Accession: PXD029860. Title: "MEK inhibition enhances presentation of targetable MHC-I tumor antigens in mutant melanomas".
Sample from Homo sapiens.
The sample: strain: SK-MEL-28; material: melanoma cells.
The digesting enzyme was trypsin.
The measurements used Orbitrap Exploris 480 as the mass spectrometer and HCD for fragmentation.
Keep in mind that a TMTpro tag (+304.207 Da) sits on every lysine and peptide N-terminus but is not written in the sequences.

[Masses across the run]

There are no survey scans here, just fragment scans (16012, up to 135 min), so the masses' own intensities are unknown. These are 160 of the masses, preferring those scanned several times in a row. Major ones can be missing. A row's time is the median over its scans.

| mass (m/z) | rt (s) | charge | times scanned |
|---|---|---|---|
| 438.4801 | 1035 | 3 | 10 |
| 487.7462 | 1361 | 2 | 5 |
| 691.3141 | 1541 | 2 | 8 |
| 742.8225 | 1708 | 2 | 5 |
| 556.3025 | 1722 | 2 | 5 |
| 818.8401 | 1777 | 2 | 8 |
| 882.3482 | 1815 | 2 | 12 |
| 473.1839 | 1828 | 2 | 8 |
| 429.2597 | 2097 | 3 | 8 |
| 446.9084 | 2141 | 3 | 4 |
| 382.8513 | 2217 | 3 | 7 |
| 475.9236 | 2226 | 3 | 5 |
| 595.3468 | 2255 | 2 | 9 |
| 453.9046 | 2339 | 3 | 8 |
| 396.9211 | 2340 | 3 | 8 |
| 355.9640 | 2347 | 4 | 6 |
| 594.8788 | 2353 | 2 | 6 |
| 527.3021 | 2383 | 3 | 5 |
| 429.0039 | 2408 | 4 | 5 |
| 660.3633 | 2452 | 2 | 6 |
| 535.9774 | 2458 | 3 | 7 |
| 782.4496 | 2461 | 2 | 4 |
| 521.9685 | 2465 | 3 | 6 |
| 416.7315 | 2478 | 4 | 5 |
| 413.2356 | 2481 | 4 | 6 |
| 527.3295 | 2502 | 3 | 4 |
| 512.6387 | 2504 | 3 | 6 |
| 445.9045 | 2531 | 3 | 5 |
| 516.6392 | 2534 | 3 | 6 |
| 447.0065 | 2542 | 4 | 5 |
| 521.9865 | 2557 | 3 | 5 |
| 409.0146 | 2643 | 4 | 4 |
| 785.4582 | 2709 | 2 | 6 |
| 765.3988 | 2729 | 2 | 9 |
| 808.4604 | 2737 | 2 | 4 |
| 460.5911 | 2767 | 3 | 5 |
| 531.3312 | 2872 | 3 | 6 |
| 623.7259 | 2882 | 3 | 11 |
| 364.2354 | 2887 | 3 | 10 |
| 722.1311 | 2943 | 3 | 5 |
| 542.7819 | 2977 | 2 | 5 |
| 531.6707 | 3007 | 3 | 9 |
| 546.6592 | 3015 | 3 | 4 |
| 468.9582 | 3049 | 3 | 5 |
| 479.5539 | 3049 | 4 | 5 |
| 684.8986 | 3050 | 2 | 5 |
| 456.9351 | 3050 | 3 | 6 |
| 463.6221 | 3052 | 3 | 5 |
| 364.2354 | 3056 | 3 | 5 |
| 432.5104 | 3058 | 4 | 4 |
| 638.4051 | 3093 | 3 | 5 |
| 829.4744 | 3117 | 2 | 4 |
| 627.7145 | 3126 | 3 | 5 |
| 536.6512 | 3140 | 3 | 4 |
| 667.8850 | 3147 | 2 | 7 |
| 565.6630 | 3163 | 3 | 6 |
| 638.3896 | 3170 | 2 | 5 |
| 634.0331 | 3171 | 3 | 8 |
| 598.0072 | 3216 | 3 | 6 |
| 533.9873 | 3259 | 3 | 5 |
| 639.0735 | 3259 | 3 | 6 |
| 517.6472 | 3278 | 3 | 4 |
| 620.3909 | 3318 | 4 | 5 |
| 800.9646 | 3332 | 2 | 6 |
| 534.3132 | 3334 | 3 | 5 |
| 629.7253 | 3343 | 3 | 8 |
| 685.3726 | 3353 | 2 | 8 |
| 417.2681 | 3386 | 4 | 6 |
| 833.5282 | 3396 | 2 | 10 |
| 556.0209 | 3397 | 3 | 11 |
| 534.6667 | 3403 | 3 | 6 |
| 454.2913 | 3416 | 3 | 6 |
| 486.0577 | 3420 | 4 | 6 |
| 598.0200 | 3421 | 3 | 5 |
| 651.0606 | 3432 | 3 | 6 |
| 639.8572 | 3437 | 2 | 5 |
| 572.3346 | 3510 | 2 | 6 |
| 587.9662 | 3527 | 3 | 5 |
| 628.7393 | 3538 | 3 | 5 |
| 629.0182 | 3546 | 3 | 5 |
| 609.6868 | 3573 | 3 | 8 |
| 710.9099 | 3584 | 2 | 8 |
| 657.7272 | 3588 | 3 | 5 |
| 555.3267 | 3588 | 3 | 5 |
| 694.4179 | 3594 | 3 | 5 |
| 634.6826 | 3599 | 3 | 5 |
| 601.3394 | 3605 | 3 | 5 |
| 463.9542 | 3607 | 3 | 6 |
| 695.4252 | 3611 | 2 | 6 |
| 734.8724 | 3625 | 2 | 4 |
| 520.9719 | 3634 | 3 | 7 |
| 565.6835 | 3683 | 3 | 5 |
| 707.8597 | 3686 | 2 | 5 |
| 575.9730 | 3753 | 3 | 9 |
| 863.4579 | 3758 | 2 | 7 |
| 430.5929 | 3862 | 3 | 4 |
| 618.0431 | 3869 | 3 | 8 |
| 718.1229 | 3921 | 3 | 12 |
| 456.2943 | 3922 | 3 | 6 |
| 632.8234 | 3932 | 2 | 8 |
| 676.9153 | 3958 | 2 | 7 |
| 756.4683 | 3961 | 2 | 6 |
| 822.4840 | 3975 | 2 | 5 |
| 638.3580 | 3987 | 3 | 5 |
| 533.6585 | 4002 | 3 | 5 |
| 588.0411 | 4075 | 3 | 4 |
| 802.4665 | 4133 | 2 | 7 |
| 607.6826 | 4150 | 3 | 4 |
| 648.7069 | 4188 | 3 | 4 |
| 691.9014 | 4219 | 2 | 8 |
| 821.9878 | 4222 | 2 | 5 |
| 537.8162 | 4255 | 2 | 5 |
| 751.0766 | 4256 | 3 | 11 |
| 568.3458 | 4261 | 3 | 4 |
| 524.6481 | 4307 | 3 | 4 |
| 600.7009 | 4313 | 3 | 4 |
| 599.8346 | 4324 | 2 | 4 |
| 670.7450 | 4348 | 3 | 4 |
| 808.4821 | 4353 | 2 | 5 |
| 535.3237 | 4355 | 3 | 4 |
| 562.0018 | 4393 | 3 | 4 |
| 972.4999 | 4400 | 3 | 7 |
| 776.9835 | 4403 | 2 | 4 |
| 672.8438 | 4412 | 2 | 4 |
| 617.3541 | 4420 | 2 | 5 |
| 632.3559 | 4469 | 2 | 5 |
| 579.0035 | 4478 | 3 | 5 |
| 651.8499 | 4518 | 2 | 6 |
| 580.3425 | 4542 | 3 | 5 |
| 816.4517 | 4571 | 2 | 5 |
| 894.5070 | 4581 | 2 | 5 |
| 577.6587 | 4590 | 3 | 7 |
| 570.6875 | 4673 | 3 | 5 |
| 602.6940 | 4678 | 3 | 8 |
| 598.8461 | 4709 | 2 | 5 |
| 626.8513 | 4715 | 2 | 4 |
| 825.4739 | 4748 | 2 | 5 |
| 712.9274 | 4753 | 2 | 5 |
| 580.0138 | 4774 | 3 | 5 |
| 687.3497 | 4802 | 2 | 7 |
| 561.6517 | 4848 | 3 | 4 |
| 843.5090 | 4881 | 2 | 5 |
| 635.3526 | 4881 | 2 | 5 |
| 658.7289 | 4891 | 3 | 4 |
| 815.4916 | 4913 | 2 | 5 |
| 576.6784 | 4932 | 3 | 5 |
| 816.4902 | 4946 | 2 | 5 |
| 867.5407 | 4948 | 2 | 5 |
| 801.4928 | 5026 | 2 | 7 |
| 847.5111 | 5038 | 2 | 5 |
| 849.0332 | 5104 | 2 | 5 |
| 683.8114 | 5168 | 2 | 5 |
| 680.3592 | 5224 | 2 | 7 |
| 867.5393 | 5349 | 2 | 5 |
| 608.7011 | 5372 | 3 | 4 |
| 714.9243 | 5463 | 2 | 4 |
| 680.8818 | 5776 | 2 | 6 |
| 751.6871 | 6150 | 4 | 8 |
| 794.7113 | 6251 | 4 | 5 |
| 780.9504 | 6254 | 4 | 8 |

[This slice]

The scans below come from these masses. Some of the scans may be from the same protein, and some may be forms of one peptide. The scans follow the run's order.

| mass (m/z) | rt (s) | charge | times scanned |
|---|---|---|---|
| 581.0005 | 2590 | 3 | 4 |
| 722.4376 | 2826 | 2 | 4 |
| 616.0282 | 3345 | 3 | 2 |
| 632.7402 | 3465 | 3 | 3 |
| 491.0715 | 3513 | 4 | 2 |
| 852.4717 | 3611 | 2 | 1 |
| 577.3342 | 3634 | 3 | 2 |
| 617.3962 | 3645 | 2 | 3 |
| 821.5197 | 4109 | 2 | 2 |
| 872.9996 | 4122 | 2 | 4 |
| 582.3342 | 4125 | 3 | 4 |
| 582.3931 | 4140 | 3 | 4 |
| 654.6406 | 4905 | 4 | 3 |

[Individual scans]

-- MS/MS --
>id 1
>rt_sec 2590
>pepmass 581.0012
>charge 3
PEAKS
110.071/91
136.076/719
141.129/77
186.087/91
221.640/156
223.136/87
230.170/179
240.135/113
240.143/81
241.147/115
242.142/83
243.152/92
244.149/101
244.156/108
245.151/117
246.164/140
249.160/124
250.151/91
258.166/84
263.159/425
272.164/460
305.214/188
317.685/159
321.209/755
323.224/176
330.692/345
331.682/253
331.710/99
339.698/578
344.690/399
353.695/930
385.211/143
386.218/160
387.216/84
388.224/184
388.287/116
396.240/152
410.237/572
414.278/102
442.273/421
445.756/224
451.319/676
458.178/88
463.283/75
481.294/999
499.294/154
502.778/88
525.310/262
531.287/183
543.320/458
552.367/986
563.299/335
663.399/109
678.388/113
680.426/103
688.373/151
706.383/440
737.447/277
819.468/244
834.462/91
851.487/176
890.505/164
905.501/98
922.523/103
First choice: HTYLANGQTK [99%]
Interpreted peaks:
110.07 → imm. H
136.08 → imm. Y
186.09 → int. AN
221.64 → b(1)++
263.16 → b(2)-H2O++
272.16 → b(2)++
305.21 → whole tag
331.71 → y(3)-H2O++
344.69 → b(3)-H2O++
353.70 → b(3)++
410.24 → b(4)++
414.28 → a(1)+
442.27 → b(1)+
445.76 → b(5)++
451.32 → y(1)+
502.78 → b(6)++
525.31 → b(2)-H2O+
531.29 → b(7)++
543.32 → b(2)+
552.37 → y(2)+
663.40 → y(3)-NH3+
678.39 → a(3)+
680.43 → y(3)+
688.37 → b(3)-H2O+
706.38 → b(3)+
737.45 → y(4)+
819.47 → b(4)+
834.46 → y(5)-NH3+
851.49 → y(5)+
890.51 → b(5)+
905.50 → y(6)-NH3+
922.52 → y(6)+

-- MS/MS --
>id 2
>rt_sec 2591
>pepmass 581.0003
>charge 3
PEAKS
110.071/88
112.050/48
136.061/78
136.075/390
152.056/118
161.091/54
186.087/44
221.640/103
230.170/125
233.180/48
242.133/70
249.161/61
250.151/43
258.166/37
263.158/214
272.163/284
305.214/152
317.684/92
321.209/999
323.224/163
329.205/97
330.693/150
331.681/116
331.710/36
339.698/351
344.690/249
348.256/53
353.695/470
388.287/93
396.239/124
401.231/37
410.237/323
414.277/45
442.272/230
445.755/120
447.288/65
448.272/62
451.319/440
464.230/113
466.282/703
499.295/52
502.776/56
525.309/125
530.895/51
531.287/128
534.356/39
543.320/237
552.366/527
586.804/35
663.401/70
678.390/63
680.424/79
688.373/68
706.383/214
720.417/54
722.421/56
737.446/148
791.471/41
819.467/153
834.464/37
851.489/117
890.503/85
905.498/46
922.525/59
The same precursor as scan 1 and at about the same time. Shared peaks include that scan's b(6)++, b(7)++, y(1)+, y(2)+, y(3)+, y(4)+, y(5)+ and y(6)+.
First choice: HTYLANGQTK [99%]
Interpreted peaks:
110.07 → imm. H
136.08 → imm. Y
186.09 → int. AN
221.64 → b(1)++
263.16 → b(2)-H2O++
272.16 → b(2)++
305.21 → whole tag
331.71 → y(3)-H2O++
344.69 → b(3)-H2O++
353.70 → b(3)++
401.23 → b(4)-H2O++
410.24 → b(4)++
414.28 → a(1)+
442.27 → b(1)+
445.76 → b(5)++
451.32 → y(1)+
502.78 → b(6)++
525.31 → b(2)-H2O+
531.29 → b(7)++
534.36 → y(2)-H2O+
543.32 → b(2)+
552.37 → y(2)+
586.80 → b(8)-NH3++
663.40 → y(3)-NH3+
678.39 → a(3)+
680.42 → y(3)+
688.37 → b(3)-H2O+
706.38 → b(3)+
720.42 → y(4)-NH3+
737.45 → y(4)+
791.47 → a(4)+
819.47 → b(4)+
834.46 → y(5)-NH3+
851.49 → y(5)+
890.50 → b(5)+
905.50 → y(6)-NH3+
922.53 → y(6)+

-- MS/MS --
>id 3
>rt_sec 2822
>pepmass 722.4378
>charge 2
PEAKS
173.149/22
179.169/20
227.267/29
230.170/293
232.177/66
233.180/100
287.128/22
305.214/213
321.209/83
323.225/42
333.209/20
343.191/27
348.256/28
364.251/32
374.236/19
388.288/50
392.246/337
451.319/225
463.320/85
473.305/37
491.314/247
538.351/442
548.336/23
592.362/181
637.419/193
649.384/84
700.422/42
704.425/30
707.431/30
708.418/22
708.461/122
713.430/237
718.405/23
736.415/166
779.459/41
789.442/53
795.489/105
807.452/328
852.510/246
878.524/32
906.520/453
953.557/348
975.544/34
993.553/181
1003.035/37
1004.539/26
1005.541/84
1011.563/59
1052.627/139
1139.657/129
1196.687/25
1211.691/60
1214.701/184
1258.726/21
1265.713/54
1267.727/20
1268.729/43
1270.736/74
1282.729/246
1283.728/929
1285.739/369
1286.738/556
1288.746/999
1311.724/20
First choice: SVTGSAVSK [99%]
Interpreted peaks:
305.21 → whole tag
364.25 → a(1)+
392.25 → b(1)+
451.32 → y(1)+
463.32 → a(2)+
473.31 → b(2)-H2O+
491.31 → b(2)+
538.35 → y(2)+
592.36 → b(3)+
637.42 → y(3)+
649.38 → b(4)+
708.42 → a(5)+
708.46 → y(4)+
713.43 → parent-H2O++
718.41 → b(5)-H2O+
736.42 → b(5)+
779.46 → a(6)+
789.44 → b(6)-H2O+
795.49 → y(5)+
807.45 → b(6)+
852.51 → y(6)+
878.52 → a(7)+
906.52 → b(7)+
953.56 → y(7)+
975.54 → b(8)-H2O+
993.55 → b(8)+
1052.63 → y(8)+

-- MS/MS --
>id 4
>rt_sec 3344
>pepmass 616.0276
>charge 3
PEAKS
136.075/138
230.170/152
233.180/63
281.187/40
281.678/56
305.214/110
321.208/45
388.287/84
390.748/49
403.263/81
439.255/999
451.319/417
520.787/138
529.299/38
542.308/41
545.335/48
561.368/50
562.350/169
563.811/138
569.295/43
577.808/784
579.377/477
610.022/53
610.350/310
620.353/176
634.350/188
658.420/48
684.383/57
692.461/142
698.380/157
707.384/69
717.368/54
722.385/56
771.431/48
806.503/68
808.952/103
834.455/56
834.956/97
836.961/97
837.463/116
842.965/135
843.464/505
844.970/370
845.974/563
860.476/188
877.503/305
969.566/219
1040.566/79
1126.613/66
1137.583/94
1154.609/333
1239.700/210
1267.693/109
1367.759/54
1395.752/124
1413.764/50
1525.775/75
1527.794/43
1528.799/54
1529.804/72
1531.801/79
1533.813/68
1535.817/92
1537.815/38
First choice: RTLSDYNIQK [99%]
Interpreted peaks:
136.08 → imm. Y
281.68 → y(2)-NH3++
305.21 → whole tag
439.26 → b(5)++
451.32 → y(1)+
520.79 → b(6)++
545.34 → b(2)-NH3+
561.37 → y(2)-H2O+
562.35 → y(2)-NH3+
569.30 → b(7)-NH3++
577.81 → b(7)++
579.38 → y(2)+
610.02 → parent-H2O+++
610.35 → parent-NH3+++
634.35 → b(8)++
658.42 → b(3)-NH3+
684.38 → y(9)-H2O++
692.46 → y(3)+
698.38 → b(9)++
806.50 → y(4)+
860.48 → b(5)-NH3+
877.50 → b(5)+
969.57 → y(5)+
1040.57 → b(6)+
1126.61 → a(7)+
1137.58 → b(7)-NH3+
1154.61 → b(7)+
1239.70 → a(8)+
1267.69 → b(8)+
1367.76 → a(9)+
1395.75 → b(9)+

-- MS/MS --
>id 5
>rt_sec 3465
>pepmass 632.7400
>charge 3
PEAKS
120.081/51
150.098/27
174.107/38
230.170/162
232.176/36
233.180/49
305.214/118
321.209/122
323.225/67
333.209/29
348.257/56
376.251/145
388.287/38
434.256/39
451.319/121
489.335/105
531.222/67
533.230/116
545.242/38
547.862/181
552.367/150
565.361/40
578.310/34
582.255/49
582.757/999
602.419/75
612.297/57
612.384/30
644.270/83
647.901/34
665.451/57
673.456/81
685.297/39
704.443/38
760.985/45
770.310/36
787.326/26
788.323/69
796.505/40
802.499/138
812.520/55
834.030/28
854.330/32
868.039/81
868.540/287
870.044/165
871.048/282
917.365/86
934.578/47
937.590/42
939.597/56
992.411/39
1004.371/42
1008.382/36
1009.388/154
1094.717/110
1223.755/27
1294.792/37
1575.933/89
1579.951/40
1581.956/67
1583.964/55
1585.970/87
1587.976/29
First choice: AILAEPKNK [99%]
Interpreted peaks:
305.21 → whole tag
348.26 → a(1)+
376.25 → b(1)+
451.32 → y(1)+
489.34 → b(2)+
547.86 → y(4)++
565.36 → y(2)+
602.42 → b(3)+
612.38 → y(5)++
647.90 → y(6)++
673.46 → b(4)+
704.44 → y(7)++
760.99 → y(8)++
802.50 → b(5)+
1094.72 → y(4)+
1223.76 → y(5)+
1294.79 → y(6)+

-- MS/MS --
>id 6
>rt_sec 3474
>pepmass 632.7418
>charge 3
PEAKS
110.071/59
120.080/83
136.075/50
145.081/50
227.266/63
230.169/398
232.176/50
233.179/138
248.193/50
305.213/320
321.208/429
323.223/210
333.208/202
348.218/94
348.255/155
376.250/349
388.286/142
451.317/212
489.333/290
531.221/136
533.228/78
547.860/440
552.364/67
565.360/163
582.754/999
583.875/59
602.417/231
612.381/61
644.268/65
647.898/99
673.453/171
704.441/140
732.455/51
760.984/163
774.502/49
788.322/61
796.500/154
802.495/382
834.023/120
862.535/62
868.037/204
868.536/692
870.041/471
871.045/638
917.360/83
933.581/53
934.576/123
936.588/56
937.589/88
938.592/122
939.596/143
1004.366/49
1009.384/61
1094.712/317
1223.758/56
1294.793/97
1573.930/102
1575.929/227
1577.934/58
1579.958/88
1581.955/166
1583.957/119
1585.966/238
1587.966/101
Same precursor as scan 5 and at about the same time. The peaks in common include that scan's y(4)+, y(4)++, y(5)+, y(5)++, y(6)+, y(6)++, y(7)++ and y(8)++.
First choice: AILAEPKNK [99%]
Interpreted peaks:
305.21 → whole tag
348.26 → a(1)+
376.25 → b(1)+
451.32 → y(1)+
489.33 → b(2)+
547.86 → y(4)++
565.36 → y(2)+
602.42 → b(3)+
612.38 → y(5)++
647.90 → y(6)++
673.45 → b(4)+
704.44 → y(7)++
760.98 → y(8)++
774.50 → a(5)+
802.50 → b(5)+
1094.71 → y(4)+
1223.76 → y(5)+
1294.79 → y(6)+

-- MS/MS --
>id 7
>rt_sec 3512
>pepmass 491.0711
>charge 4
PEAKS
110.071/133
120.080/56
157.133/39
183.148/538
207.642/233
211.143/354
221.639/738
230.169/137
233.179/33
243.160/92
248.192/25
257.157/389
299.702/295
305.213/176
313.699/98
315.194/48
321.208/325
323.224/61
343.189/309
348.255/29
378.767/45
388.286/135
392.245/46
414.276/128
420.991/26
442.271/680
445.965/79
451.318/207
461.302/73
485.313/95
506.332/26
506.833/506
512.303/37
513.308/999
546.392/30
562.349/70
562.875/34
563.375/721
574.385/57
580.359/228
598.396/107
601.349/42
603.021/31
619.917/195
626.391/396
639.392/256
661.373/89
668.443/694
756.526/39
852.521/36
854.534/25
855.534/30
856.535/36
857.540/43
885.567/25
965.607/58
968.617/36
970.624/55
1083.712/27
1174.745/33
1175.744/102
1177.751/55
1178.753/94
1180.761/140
First choice: HAIPIIKEK [99%]
Interpreted peaks:
110.07 → imm. H
183.15 → int. IP-CO
211.14 → int. IP
221.64 → b(1)++
257.16 → b(2)++
305.21 → whole tag
313.70 → b(3)++
414.28 → a(1)+
442.27 → b(1)+
445.97 → y(6)+++
451.32 → y(1)+
485.31 → a(2)+
506.83 → y(3)++
513.31 → b(2)+
546.39 → int. IK
562.35 → y(2)-H2O+
563.38 → y(4)++
580.36 → y(2)+
598.40 → a(3)+
619.92 → y(5)++
626.39 → b(3)+
668.44 → y(6)++
756.53 → int. PIIK
885.57 → int. PIIKE

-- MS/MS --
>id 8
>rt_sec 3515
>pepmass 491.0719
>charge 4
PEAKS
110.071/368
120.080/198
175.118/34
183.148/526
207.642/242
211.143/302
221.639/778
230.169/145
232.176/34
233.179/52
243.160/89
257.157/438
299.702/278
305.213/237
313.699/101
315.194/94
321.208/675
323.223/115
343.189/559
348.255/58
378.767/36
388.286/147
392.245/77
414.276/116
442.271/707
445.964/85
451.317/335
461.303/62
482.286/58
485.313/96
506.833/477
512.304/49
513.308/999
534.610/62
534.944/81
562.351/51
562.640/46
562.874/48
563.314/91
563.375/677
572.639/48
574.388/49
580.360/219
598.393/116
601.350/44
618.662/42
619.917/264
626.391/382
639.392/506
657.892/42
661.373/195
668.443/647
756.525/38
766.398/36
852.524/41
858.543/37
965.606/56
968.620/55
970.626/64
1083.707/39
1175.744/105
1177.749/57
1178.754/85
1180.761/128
Same precursor as scan 7 and at about the same time. Recurring here: scan 7's b(3)++, y(1)+, y(2)+, y(3)++, y(4)++, y(5)++, y(6)++ and y(6)+++.
First choice: HAIPIIKEK [99%]
Interpreted peaks:
110.07 → imm. H
183.15 → int. IP-CO
211.14 → int. IP
221.64 → b(1)++
257.16 → b(2)++
305.21 → whole tag
313.70 → b(3)++
414.28 → a(1)+
442.27 → b(1)+
445.96 → y(6)+++
451.32 → y(1)+
461.30 → b(7)+++
485.31 → a(2)+
506.83 → y(3)++
513.31 → b(2)+
562.35 → y(2)-H2O+
563.38 → y(4)++
580.36 → y(2)+
598.39 → a(3)+
619.92 → y(5)++
626.39 → b(3)+
668.44 → y(6)++
756.53 → int. PIIK

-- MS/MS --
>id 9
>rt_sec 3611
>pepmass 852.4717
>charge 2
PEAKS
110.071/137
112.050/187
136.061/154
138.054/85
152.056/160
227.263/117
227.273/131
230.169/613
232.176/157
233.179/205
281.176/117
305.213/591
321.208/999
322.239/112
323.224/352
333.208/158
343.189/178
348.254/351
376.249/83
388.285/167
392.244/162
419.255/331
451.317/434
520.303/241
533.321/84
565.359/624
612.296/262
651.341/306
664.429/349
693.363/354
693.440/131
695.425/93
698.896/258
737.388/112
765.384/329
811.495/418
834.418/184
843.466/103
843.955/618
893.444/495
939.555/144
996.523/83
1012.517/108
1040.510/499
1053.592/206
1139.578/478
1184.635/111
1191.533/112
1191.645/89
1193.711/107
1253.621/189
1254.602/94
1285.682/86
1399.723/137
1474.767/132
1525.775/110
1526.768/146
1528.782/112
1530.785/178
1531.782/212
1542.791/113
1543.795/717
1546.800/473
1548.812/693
First choice: NTMNQFVNK [99%]
Interpreted peaks:
305.21 → whole tag
419.26 → b(1)+
451.32 → y(1)+
520.30 → b(2)+
565.36 → y(2)+
651.34 → b(3)+
664.43 → y(3)+
737.39 → a(4)+
765.38 → b(4)+
811.50 → y(4)+
843.47 → parent-H2O++
843.96 → parent-NH3++
893.44 → b(5)+
939.56 → y(5)+
1012.52 → a(6)+
1040.51 → b(6)+
1053.59 → y(6)+
1139.58 → b(7)+
1184.64 → y(7)+
1253.62 → b(8)+
1285.68 → y(8)+

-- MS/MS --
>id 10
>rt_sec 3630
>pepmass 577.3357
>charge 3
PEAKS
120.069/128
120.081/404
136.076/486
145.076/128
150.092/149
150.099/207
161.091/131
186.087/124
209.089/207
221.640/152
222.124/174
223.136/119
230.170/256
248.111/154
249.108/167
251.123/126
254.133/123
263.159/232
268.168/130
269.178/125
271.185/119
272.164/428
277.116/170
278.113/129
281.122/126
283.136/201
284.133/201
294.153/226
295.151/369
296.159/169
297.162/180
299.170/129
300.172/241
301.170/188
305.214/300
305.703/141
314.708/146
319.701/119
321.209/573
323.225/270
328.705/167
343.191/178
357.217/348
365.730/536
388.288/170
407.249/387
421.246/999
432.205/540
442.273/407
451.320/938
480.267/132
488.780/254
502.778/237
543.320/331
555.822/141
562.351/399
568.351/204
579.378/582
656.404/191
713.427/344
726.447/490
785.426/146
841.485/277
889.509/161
First choice: HTLGQYFQK [99%]
Interpreted peaks:
120.08 → imm. F
136.08 → imm. Y
186.09 → int. GQ
221.64 → b(1)++
263.16 → b(2)-H2O++
272.16 → b(2)++
299.17 → int. LGQ
305.21 → whole tag
319.70 → b(3)-H2O++
328.71 → b(3)++
357.22 → b(4)++
421.25 → b(5)++
442.27 → b(1)+
451.32 → y(1)+
502.78 → b(6)++
543.32 → b(2)+
562.35 → y(2)-NH3+
579.38 → y(2)+
656.40 → b(3)+
713.43 → b(4)+
726.45 → y(3)+
841.49 → b(5)+
889.51 → y(4)+

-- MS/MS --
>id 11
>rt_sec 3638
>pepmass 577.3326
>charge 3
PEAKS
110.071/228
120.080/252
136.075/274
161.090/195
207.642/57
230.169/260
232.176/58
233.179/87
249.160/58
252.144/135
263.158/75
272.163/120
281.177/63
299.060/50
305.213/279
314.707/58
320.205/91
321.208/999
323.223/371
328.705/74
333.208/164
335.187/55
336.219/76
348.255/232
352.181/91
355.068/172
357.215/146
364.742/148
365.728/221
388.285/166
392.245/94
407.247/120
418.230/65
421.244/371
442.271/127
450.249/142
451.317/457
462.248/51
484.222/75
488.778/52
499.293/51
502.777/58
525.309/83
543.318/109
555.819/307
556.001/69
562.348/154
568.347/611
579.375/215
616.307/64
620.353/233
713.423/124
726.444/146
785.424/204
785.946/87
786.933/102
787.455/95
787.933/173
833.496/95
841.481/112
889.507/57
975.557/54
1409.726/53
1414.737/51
Same precursor as scan 10 and at about the same time. Shared peaks include that scan's b(4)++, b(5)+, b(5)++, b(6)++, y(1)+, y(2)+, y(3)+ and y(4)+.
First choice: HTLGQYFQK [99%]
Interpreted peaks:
110.07 → imm. H
120.08 → imm. F
136.08 → imm. Y
263.16 → b(2)-H2O++
272.16 → b(2)++
305.21 → whole tag
328.71 → b(3)++
357.22 → b(4)++
421.24 → b(5)++
442.27 → b(1)+
451.32 → y(1)+
502.78 → b(6)++
525.31 → b(2)-H2O+
543.32 → b(2)+
562.35 → y(2)-NH3+
579.38 → y(2)+
713.42 → b(4)+
726.44 → y(3)+
841.48 → b(5)+
889.51 → y(4)+

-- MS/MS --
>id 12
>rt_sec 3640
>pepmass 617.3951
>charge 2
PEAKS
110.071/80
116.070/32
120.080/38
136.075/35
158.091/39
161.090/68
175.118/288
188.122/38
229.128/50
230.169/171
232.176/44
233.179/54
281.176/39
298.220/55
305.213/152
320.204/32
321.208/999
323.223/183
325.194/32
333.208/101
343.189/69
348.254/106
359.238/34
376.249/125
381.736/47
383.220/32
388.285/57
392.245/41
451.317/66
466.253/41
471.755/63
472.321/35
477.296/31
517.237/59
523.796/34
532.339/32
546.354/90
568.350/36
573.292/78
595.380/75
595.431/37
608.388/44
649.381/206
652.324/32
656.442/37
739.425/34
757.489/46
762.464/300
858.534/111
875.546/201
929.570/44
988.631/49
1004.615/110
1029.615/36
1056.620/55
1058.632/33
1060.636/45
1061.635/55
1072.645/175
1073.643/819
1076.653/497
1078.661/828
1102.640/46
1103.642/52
First choice: ATTAILIAR [99%]
Interpreted peaks:
158.09 → y(1)-NH3+
175.12 → y(1)+
229.13 → y(2)-NH3+
305.21 → whole tag
348.25 → a(1)+
359.24 → y(3)+
376.25 → b(1)+
472.32 → y(4)+
477.30 → b(2)+
608.39 → parent-H2O++
649.38 → b(4)+
656.44 → y(6)+
757.49 → y(7)+
762.46 → b(5)+
858.53 → y(8)+
875.55 → b(6)+
988.63 → b(7)+

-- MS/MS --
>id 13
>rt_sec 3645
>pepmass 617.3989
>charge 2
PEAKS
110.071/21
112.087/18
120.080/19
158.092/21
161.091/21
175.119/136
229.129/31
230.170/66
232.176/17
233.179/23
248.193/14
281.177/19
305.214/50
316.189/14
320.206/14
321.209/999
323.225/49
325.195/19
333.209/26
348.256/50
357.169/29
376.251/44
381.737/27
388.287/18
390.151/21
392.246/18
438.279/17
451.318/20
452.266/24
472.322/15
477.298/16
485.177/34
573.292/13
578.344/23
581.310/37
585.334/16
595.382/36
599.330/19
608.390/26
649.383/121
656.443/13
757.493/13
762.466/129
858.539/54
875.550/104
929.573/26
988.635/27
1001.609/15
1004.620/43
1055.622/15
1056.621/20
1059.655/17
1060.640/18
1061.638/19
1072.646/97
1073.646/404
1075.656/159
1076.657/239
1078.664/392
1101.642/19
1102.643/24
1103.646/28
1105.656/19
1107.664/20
The same precursor as scan 12 and at about the same time. Recurring here: that scan's b(5)+, b(6)+, b(7)+, y(1)+, y(4)+, y(6)+, y(7)+ and y(8)+.
First choice: ATTAILIAR [99%]
Interpreted peaks:
112.09 → imm. R-NH3
158.09 → y(1)-NH3+
175.12 → y(1)+
229.13 → y(2)-NH3+
305.21 → whole tag
348.26 → a(1)+
376.25 → b(1)+
472.32 → y(4)+
477.30 → b(2)+
578.34 → b(3)+
608.39 → parent-H2O++
649.38 → b(4)+
656.44 → y(6)+
757.49 → y(7)+
762.47 → b(5)+
858.54 → y(8)+
875.55 → b(6)+
988.64 → b(7)+

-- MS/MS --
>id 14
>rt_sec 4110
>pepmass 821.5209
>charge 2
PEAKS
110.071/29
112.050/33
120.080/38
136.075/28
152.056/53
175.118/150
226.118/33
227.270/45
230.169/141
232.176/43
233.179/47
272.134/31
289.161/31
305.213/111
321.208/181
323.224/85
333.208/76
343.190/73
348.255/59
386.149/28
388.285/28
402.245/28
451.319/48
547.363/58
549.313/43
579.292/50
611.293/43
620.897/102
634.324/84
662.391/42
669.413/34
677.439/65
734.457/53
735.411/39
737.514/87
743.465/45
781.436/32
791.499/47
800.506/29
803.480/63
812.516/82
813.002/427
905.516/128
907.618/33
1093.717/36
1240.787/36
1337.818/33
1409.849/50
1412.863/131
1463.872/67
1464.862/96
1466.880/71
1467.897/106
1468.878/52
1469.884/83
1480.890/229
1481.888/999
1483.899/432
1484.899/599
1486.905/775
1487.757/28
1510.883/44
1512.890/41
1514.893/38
First choice: KGLSVFLNR [99%]
Interpreted peaks:
120.08 → imm. F
175.12 → y(1)+
272.13 → y(2)-NH3+
289.16 → y(2)+
305.21 → whole tag
402.25 → y(3)+
547.36 → b(5)++
549.31 → y(4)+
620.90 → b(6)++
677.44 → b(7)++
734.46 → b(8)++
735.41 → y(6)+
737.51 → b(1)+
812.52 → parent-H2O++
813.00 → parent-NH3++
905.52 → y(8)+
907.62 → b(3)+
1093.72 → b(5)+
1240.79 → b(6)+

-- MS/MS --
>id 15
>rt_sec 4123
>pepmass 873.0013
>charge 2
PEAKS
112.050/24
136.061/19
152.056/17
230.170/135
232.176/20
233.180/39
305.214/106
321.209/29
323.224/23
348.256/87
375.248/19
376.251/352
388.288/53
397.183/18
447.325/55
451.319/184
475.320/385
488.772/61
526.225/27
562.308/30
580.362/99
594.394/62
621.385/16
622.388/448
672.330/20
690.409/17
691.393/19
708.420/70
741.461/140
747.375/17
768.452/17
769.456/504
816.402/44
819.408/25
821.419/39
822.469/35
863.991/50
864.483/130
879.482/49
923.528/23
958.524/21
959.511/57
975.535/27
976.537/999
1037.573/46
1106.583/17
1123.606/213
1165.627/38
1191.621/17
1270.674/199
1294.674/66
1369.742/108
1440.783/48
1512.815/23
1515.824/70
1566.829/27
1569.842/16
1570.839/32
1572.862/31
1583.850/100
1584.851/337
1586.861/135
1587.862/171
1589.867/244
First choice: AVFFPGNQEK [99%]
Interpreted peaks:
305.21 → whole tag
348.26 → a(1)+
376.25 → b(1)+
397.18 → int. PGNQ
447.33 → a(2)+
451.32 → y(1)+
475.32 → b(2)+
488.77 → y(6)++
526.23 → int. PGNQE
562.31 → y(7)++
580.36 → y(2)+
594.39 → a(3)+
622.39 → b(3)+
690.41 → y(3)-H2O+
691.39 → y(3)-NH3+
708.42 → y(3)+
741.46 → a(4)+
769.46 → b(4)+
822.47 → y(4)+
863.99 → parent-H2O++
864.48 → parent-NH3++
879.48 → y(5)+
923.53 → b(6)+
958.52 → y(6)-H2O+
959.51 → y(6)-NH3+
976.54 → y(6)+
1037.57 → b(7)+
1106.58 → y(7)-NH3+
1123.61 → y(7)+
1165.63 → b(8)+
1270.67 → y(8)+
1294.67 → b(9)+
1369.74 → y(9)+

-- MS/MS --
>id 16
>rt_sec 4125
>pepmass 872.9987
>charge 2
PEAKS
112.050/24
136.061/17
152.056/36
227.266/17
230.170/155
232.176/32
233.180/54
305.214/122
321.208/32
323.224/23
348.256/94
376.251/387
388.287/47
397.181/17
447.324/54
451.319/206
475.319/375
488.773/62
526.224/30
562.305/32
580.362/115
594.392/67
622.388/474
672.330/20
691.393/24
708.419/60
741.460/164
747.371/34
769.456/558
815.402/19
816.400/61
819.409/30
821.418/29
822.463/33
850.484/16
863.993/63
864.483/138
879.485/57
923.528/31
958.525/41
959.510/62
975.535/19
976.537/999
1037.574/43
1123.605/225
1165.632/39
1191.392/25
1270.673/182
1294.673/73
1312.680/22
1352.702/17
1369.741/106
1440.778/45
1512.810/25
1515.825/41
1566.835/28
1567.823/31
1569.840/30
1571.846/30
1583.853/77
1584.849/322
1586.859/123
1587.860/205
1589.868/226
Same precursor as scan 15 and at about the same time. The peaks in common include scan 15's y(4)+, y(5)+, y(6)+, y(6)++, y(7)+, y(7)++, y(8)+ and y(9)+.
First choice: AVFFPGNQEK [99%]
Interpreted peaks:
305.21 → whole tag
348.26 → a(1)+
376.25 → b(1)+
397.18 → int. PGNQ
447.32 → a(2)+
451.32 → y(1)+
475.32 → b(2)+
488.77 → y(6)++
526.22 → int. PGNQE
562.31 → y(7)++
580.36 → y(2)+
594.39 → a(3)+
622.39 → b(3)+
691.39 → y(3)-NH3+
708.42 → y(3)+
741.46 → a(4)+
769.46 → b(4)+
822.46 → y(4)+
863.99 → parent-H2O++
864.48 → parent-NH3++
879.49 → y(5)+
923.53 → b(6)+
958.53 → y(6)-H2O+
959.51 → y(6)-NH3+
976.54 → y(6)+
1037.57 → b(7)+
1123.61 → y(7)+
1165.63 → b(8)+
1270.67 → y(8)+
1294.67 → b(9)+
1369.74 → y(9)+

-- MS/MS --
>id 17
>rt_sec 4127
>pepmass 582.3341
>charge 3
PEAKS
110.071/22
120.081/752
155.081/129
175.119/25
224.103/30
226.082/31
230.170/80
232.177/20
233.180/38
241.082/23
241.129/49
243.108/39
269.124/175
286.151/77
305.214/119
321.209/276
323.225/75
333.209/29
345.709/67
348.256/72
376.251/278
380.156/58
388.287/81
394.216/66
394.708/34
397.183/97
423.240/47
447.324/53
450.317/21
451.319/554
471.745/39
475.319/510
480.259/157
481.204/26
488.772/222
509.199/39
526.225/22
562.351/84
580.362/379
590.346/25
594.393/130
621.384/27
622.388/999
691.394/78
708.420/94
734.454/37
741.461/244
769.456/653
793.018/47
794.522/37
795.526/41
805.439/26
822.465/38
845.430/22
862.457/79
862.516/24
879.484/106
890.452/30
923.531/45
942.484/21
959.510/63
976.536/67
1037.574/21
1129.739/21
The same neutral mass as scan 16, at another charge and at about the same time. Recurring here: scan 16's b(7)+, y(1)+, y(2)+, y(3)+, y(4)+, y(5)+, y(6)+ and y(6)++.
First choice: AVFFPGNQEK [99%]
Interpreted peaks:
120.08 → imm. F
155.08 → int. PG
243.11 → int. NQ
269.12 → int. PGN
305.21 → whole tag
345.71 → y(3)-H2O++
348.26 → a(1)+
376.25 → b(1)+
397.18 → int. PGNQ
447.32 → a(2)+
451.32 → y(1)+
475.32 → b(2)+
480.26 → y(6)-NH3++
488.77 → y(6)++
526.23 → int. PGNQE
562.35 → y(2)-H2O+
580.36 → y(2)+
594.39 → a(3)+
622.39 → b(3)+
691.39 → y(3)-NH3+
708.42 → y(3)+
741.46 → a(4)+
769.46 → b(4)+
805.44 → y(4)-NH3+
822.47 → y(4)+
862.46 → y(5)-NH3+
879.48 → y(5)+
923.53 → b(6)+
959.51 → y(6)-NH3+
976.54 → y(6)+
1037.57 → b(7)+

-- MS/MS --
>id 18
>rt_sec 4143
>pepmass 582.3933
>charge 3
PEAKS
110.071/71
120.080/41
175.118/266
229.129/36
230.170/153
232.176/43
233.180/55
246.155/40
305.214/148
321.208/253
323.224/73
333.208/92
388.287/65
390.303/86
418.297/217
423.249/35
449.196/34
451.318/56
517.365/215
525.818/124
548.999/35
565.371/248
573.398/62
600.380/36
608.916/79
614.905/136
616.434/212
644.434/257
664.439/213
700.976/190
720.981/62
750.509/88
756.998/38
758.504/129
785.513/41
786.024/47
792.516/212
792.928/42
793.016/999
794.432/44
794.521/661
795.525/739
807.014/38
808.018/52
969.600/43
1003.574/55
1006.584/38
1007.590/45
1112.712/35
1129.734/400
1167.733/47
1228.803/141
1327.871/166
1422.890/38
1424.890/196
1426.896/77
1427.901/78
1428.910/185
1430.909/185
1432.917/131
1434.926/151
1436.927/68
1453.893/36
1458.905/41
First choice: IVVPKAAIVAR [99%]
Interpreted peaks:
175.12 → y(1)+
229.13 → y(2)-NH3+
246.16 → y(2)+
305.21 → whole tag
390.30 → a(1)+
418.30 → b(1)+
517.37 → b(2)+
565.37 → y(8)++
573.40 → b(5)++
600.38 → y(6)+
608.92 → b(6)++
614.91 → y(9)++
616.43 → b(3)+
644.43 → b(7)++
664.44 → y(10)++
700.98 → b(8)++
750.51 → b(9)++
785.51 → int. PKAAI
786.02 → b(10)++
1112.71 → y(8)-NH3+
1129.73 → y(8)+
1228.80 → y(9)+
1327.87 → y(10)+

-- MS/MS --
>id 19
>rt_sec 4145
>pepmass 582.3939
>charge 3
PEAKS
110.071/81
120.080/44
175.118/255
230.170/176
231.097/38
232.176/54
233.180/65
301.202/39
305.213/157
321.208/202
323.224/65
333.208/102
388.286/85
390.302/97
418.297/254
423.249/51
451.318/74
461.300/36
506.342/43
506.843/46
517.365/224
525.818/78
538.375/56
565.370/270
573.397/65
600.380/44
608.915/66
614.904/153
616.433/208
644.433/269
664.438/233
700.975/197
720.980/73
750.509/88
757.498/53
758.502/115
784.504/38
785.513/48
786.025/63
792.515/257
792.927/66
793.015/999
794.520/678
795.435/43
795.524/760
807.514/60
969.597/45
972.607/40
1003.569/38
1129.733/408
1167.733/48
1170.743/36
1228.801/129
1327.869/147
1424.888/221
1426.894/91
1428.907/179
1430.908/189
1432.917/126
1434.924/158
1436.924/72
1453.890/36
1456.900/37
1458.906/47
Same precursor as scan 18 and at about the same time. Recurring here: scan 18's y(1)+, y(6)+, y(8)+, y(8)++, y(9)+, y(9)++, y(10)+ and y(10)++.
First choice: IVVPKAAIVAR [99%]
Interpreted peaks:
175.12 → y(1)+
305.21 → whole tag
390.30 → a(1)+
418.30 → b(1)+
517.37 → b(2)+
565.37 → y(8)++
573.40 → b(5)++
600.38 → y(6)+
608.92 → b(6)++
614.90 → y(9)++
616.43 → b(3)+
644.43 → b(7)++
664.44 → y(10)++
700.98 → b(8)++
750.51 → b(9)++
785.51 → int. PKAAI
786.03 → b(10)++
1129.73 → y(8)+
1228.80 → y(9)+
1327.87 → y(10)+

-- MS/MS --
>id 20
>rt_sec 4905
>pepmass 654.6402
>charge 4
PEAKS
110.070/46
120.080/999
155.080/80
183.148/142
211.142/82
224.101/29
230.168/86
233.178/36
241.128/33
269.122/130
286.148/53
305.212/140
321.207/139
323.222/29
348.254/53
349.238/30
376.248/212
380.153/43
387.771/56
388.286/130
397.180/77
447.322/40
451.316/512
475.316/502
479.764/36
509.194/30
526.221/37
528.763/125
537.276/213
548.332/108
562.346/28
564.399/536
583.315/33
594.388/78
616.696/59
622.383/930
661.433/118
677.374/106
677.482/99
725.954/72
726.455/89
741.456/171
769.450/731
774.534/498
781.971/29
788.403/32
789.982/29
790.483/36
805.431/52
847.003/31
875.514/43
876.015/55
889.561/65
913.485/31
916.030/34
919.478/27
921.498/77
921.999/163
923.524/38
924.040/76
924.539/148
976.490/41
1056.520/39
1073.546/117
Relative to scan 15, this peptide measures about 870.54 Da heavier. The peaks in common include scan 15's b(1)+, b(2)+, b(3)+, b(4)+, b(6)+ and y(1)+. Moved by the same mass, divided by the ion's charge: scan 15's y(6)++ to 924.04 (y(11)++ here).
First choice: AVFFPGNQEKDPLLK [99%]
Interpreted peaks:
120.08 → imm. F
155.08 → int. PG
183.15 → int. PL-CO
211.14 → int. PL
269.12 → int. PGN
305.21 → whole tag
348.25 → a(1)+
376.25 → b(1)+
387.77 → y(4)++
397.18 → int. PGNQ
447.32 → a(2)+
451.32 → y(1)+
475.32 → b(2)+
526.22 → int. PGNQE
548.33 → int. KD
562.35 → int. EK
564.40 → y(2)+
594.39 → a(3)+
622.38 → b(3)+
661.43 → y(6)++
677.37 → int. EKD
677.48 → y(3)+
725.95 → y(7)++
726.46 → y(7)++ 13C
741.46 → a(4)+
769.45 → b(4)+
774.53 → y(4)+
789.98 → y(8)++
790.48 → y(8)++ 13C
805.43 → int. QEKD
847.00 → y(9)++
875.51 → y(10)++
876.02 → y(10)++ 13C
889.56 → y(5)+
921.50 → b(11)++
922.00 → b(11)++ 13C
923.52 → b(6)+
924.04 → y(11)++
924.54 → y(11)++ 13C

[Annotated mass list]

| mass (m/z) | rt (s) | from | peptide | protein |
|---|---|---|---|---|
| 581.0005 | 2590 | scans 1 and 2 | HTYLANGQTK | TXNIP |
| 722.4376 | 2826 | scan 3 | SVTGSAVSK | PICALM |
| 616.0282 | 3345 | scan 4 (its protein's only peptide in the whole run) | RTLSDYNIQK | UBA52 (or a close relative) (rests on one peptide) |
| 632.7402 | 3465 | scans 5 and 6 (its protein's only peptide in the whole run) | AILAEPKNK | RBM45 (rests on one peptide) |
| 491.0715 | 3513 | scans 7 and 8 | HAIPIIKEK | DDX3X |
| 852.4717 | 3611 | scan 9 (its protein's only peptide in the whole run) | NTMNQFVNK | COPS6 (rests on one peptide) |
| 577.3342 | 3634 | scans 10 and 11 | HTLGQYFQK | GPNMB |
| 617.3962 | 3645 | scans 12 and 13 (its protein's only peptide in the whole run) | ATTAILIAR | SERPINE2 (rests on one peptide) |
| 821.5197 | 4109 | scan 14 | KGLSVFLNR | GPNMB |
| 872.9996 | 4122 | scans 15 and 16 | AVFFPGNQEK | GPNMB |
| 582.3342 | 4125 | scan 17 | AVFFPGNQEK | GPNMB |
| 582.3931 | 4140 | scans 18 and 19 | IVVPKAAIVAR | TXNIP |
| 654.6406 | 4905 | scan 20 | AVFFPGNQEKDPLLK | GPNMB |

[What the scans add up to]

- Scans 1, 2, 18 and 19: 2 peptides of Thioredoxin-interacting protein (TXNIP, Q9H3M7). These scans cover residues 208-228 of its 391 residues.
- Scans 10, 11, 14, 15, 16, 17 and 20: 4 peptides of Transmembrane glycoprotein NMB (GPNMB, Q14956). These scans cover residues 178-186, 539-547 and 550-564 of its 572 residues.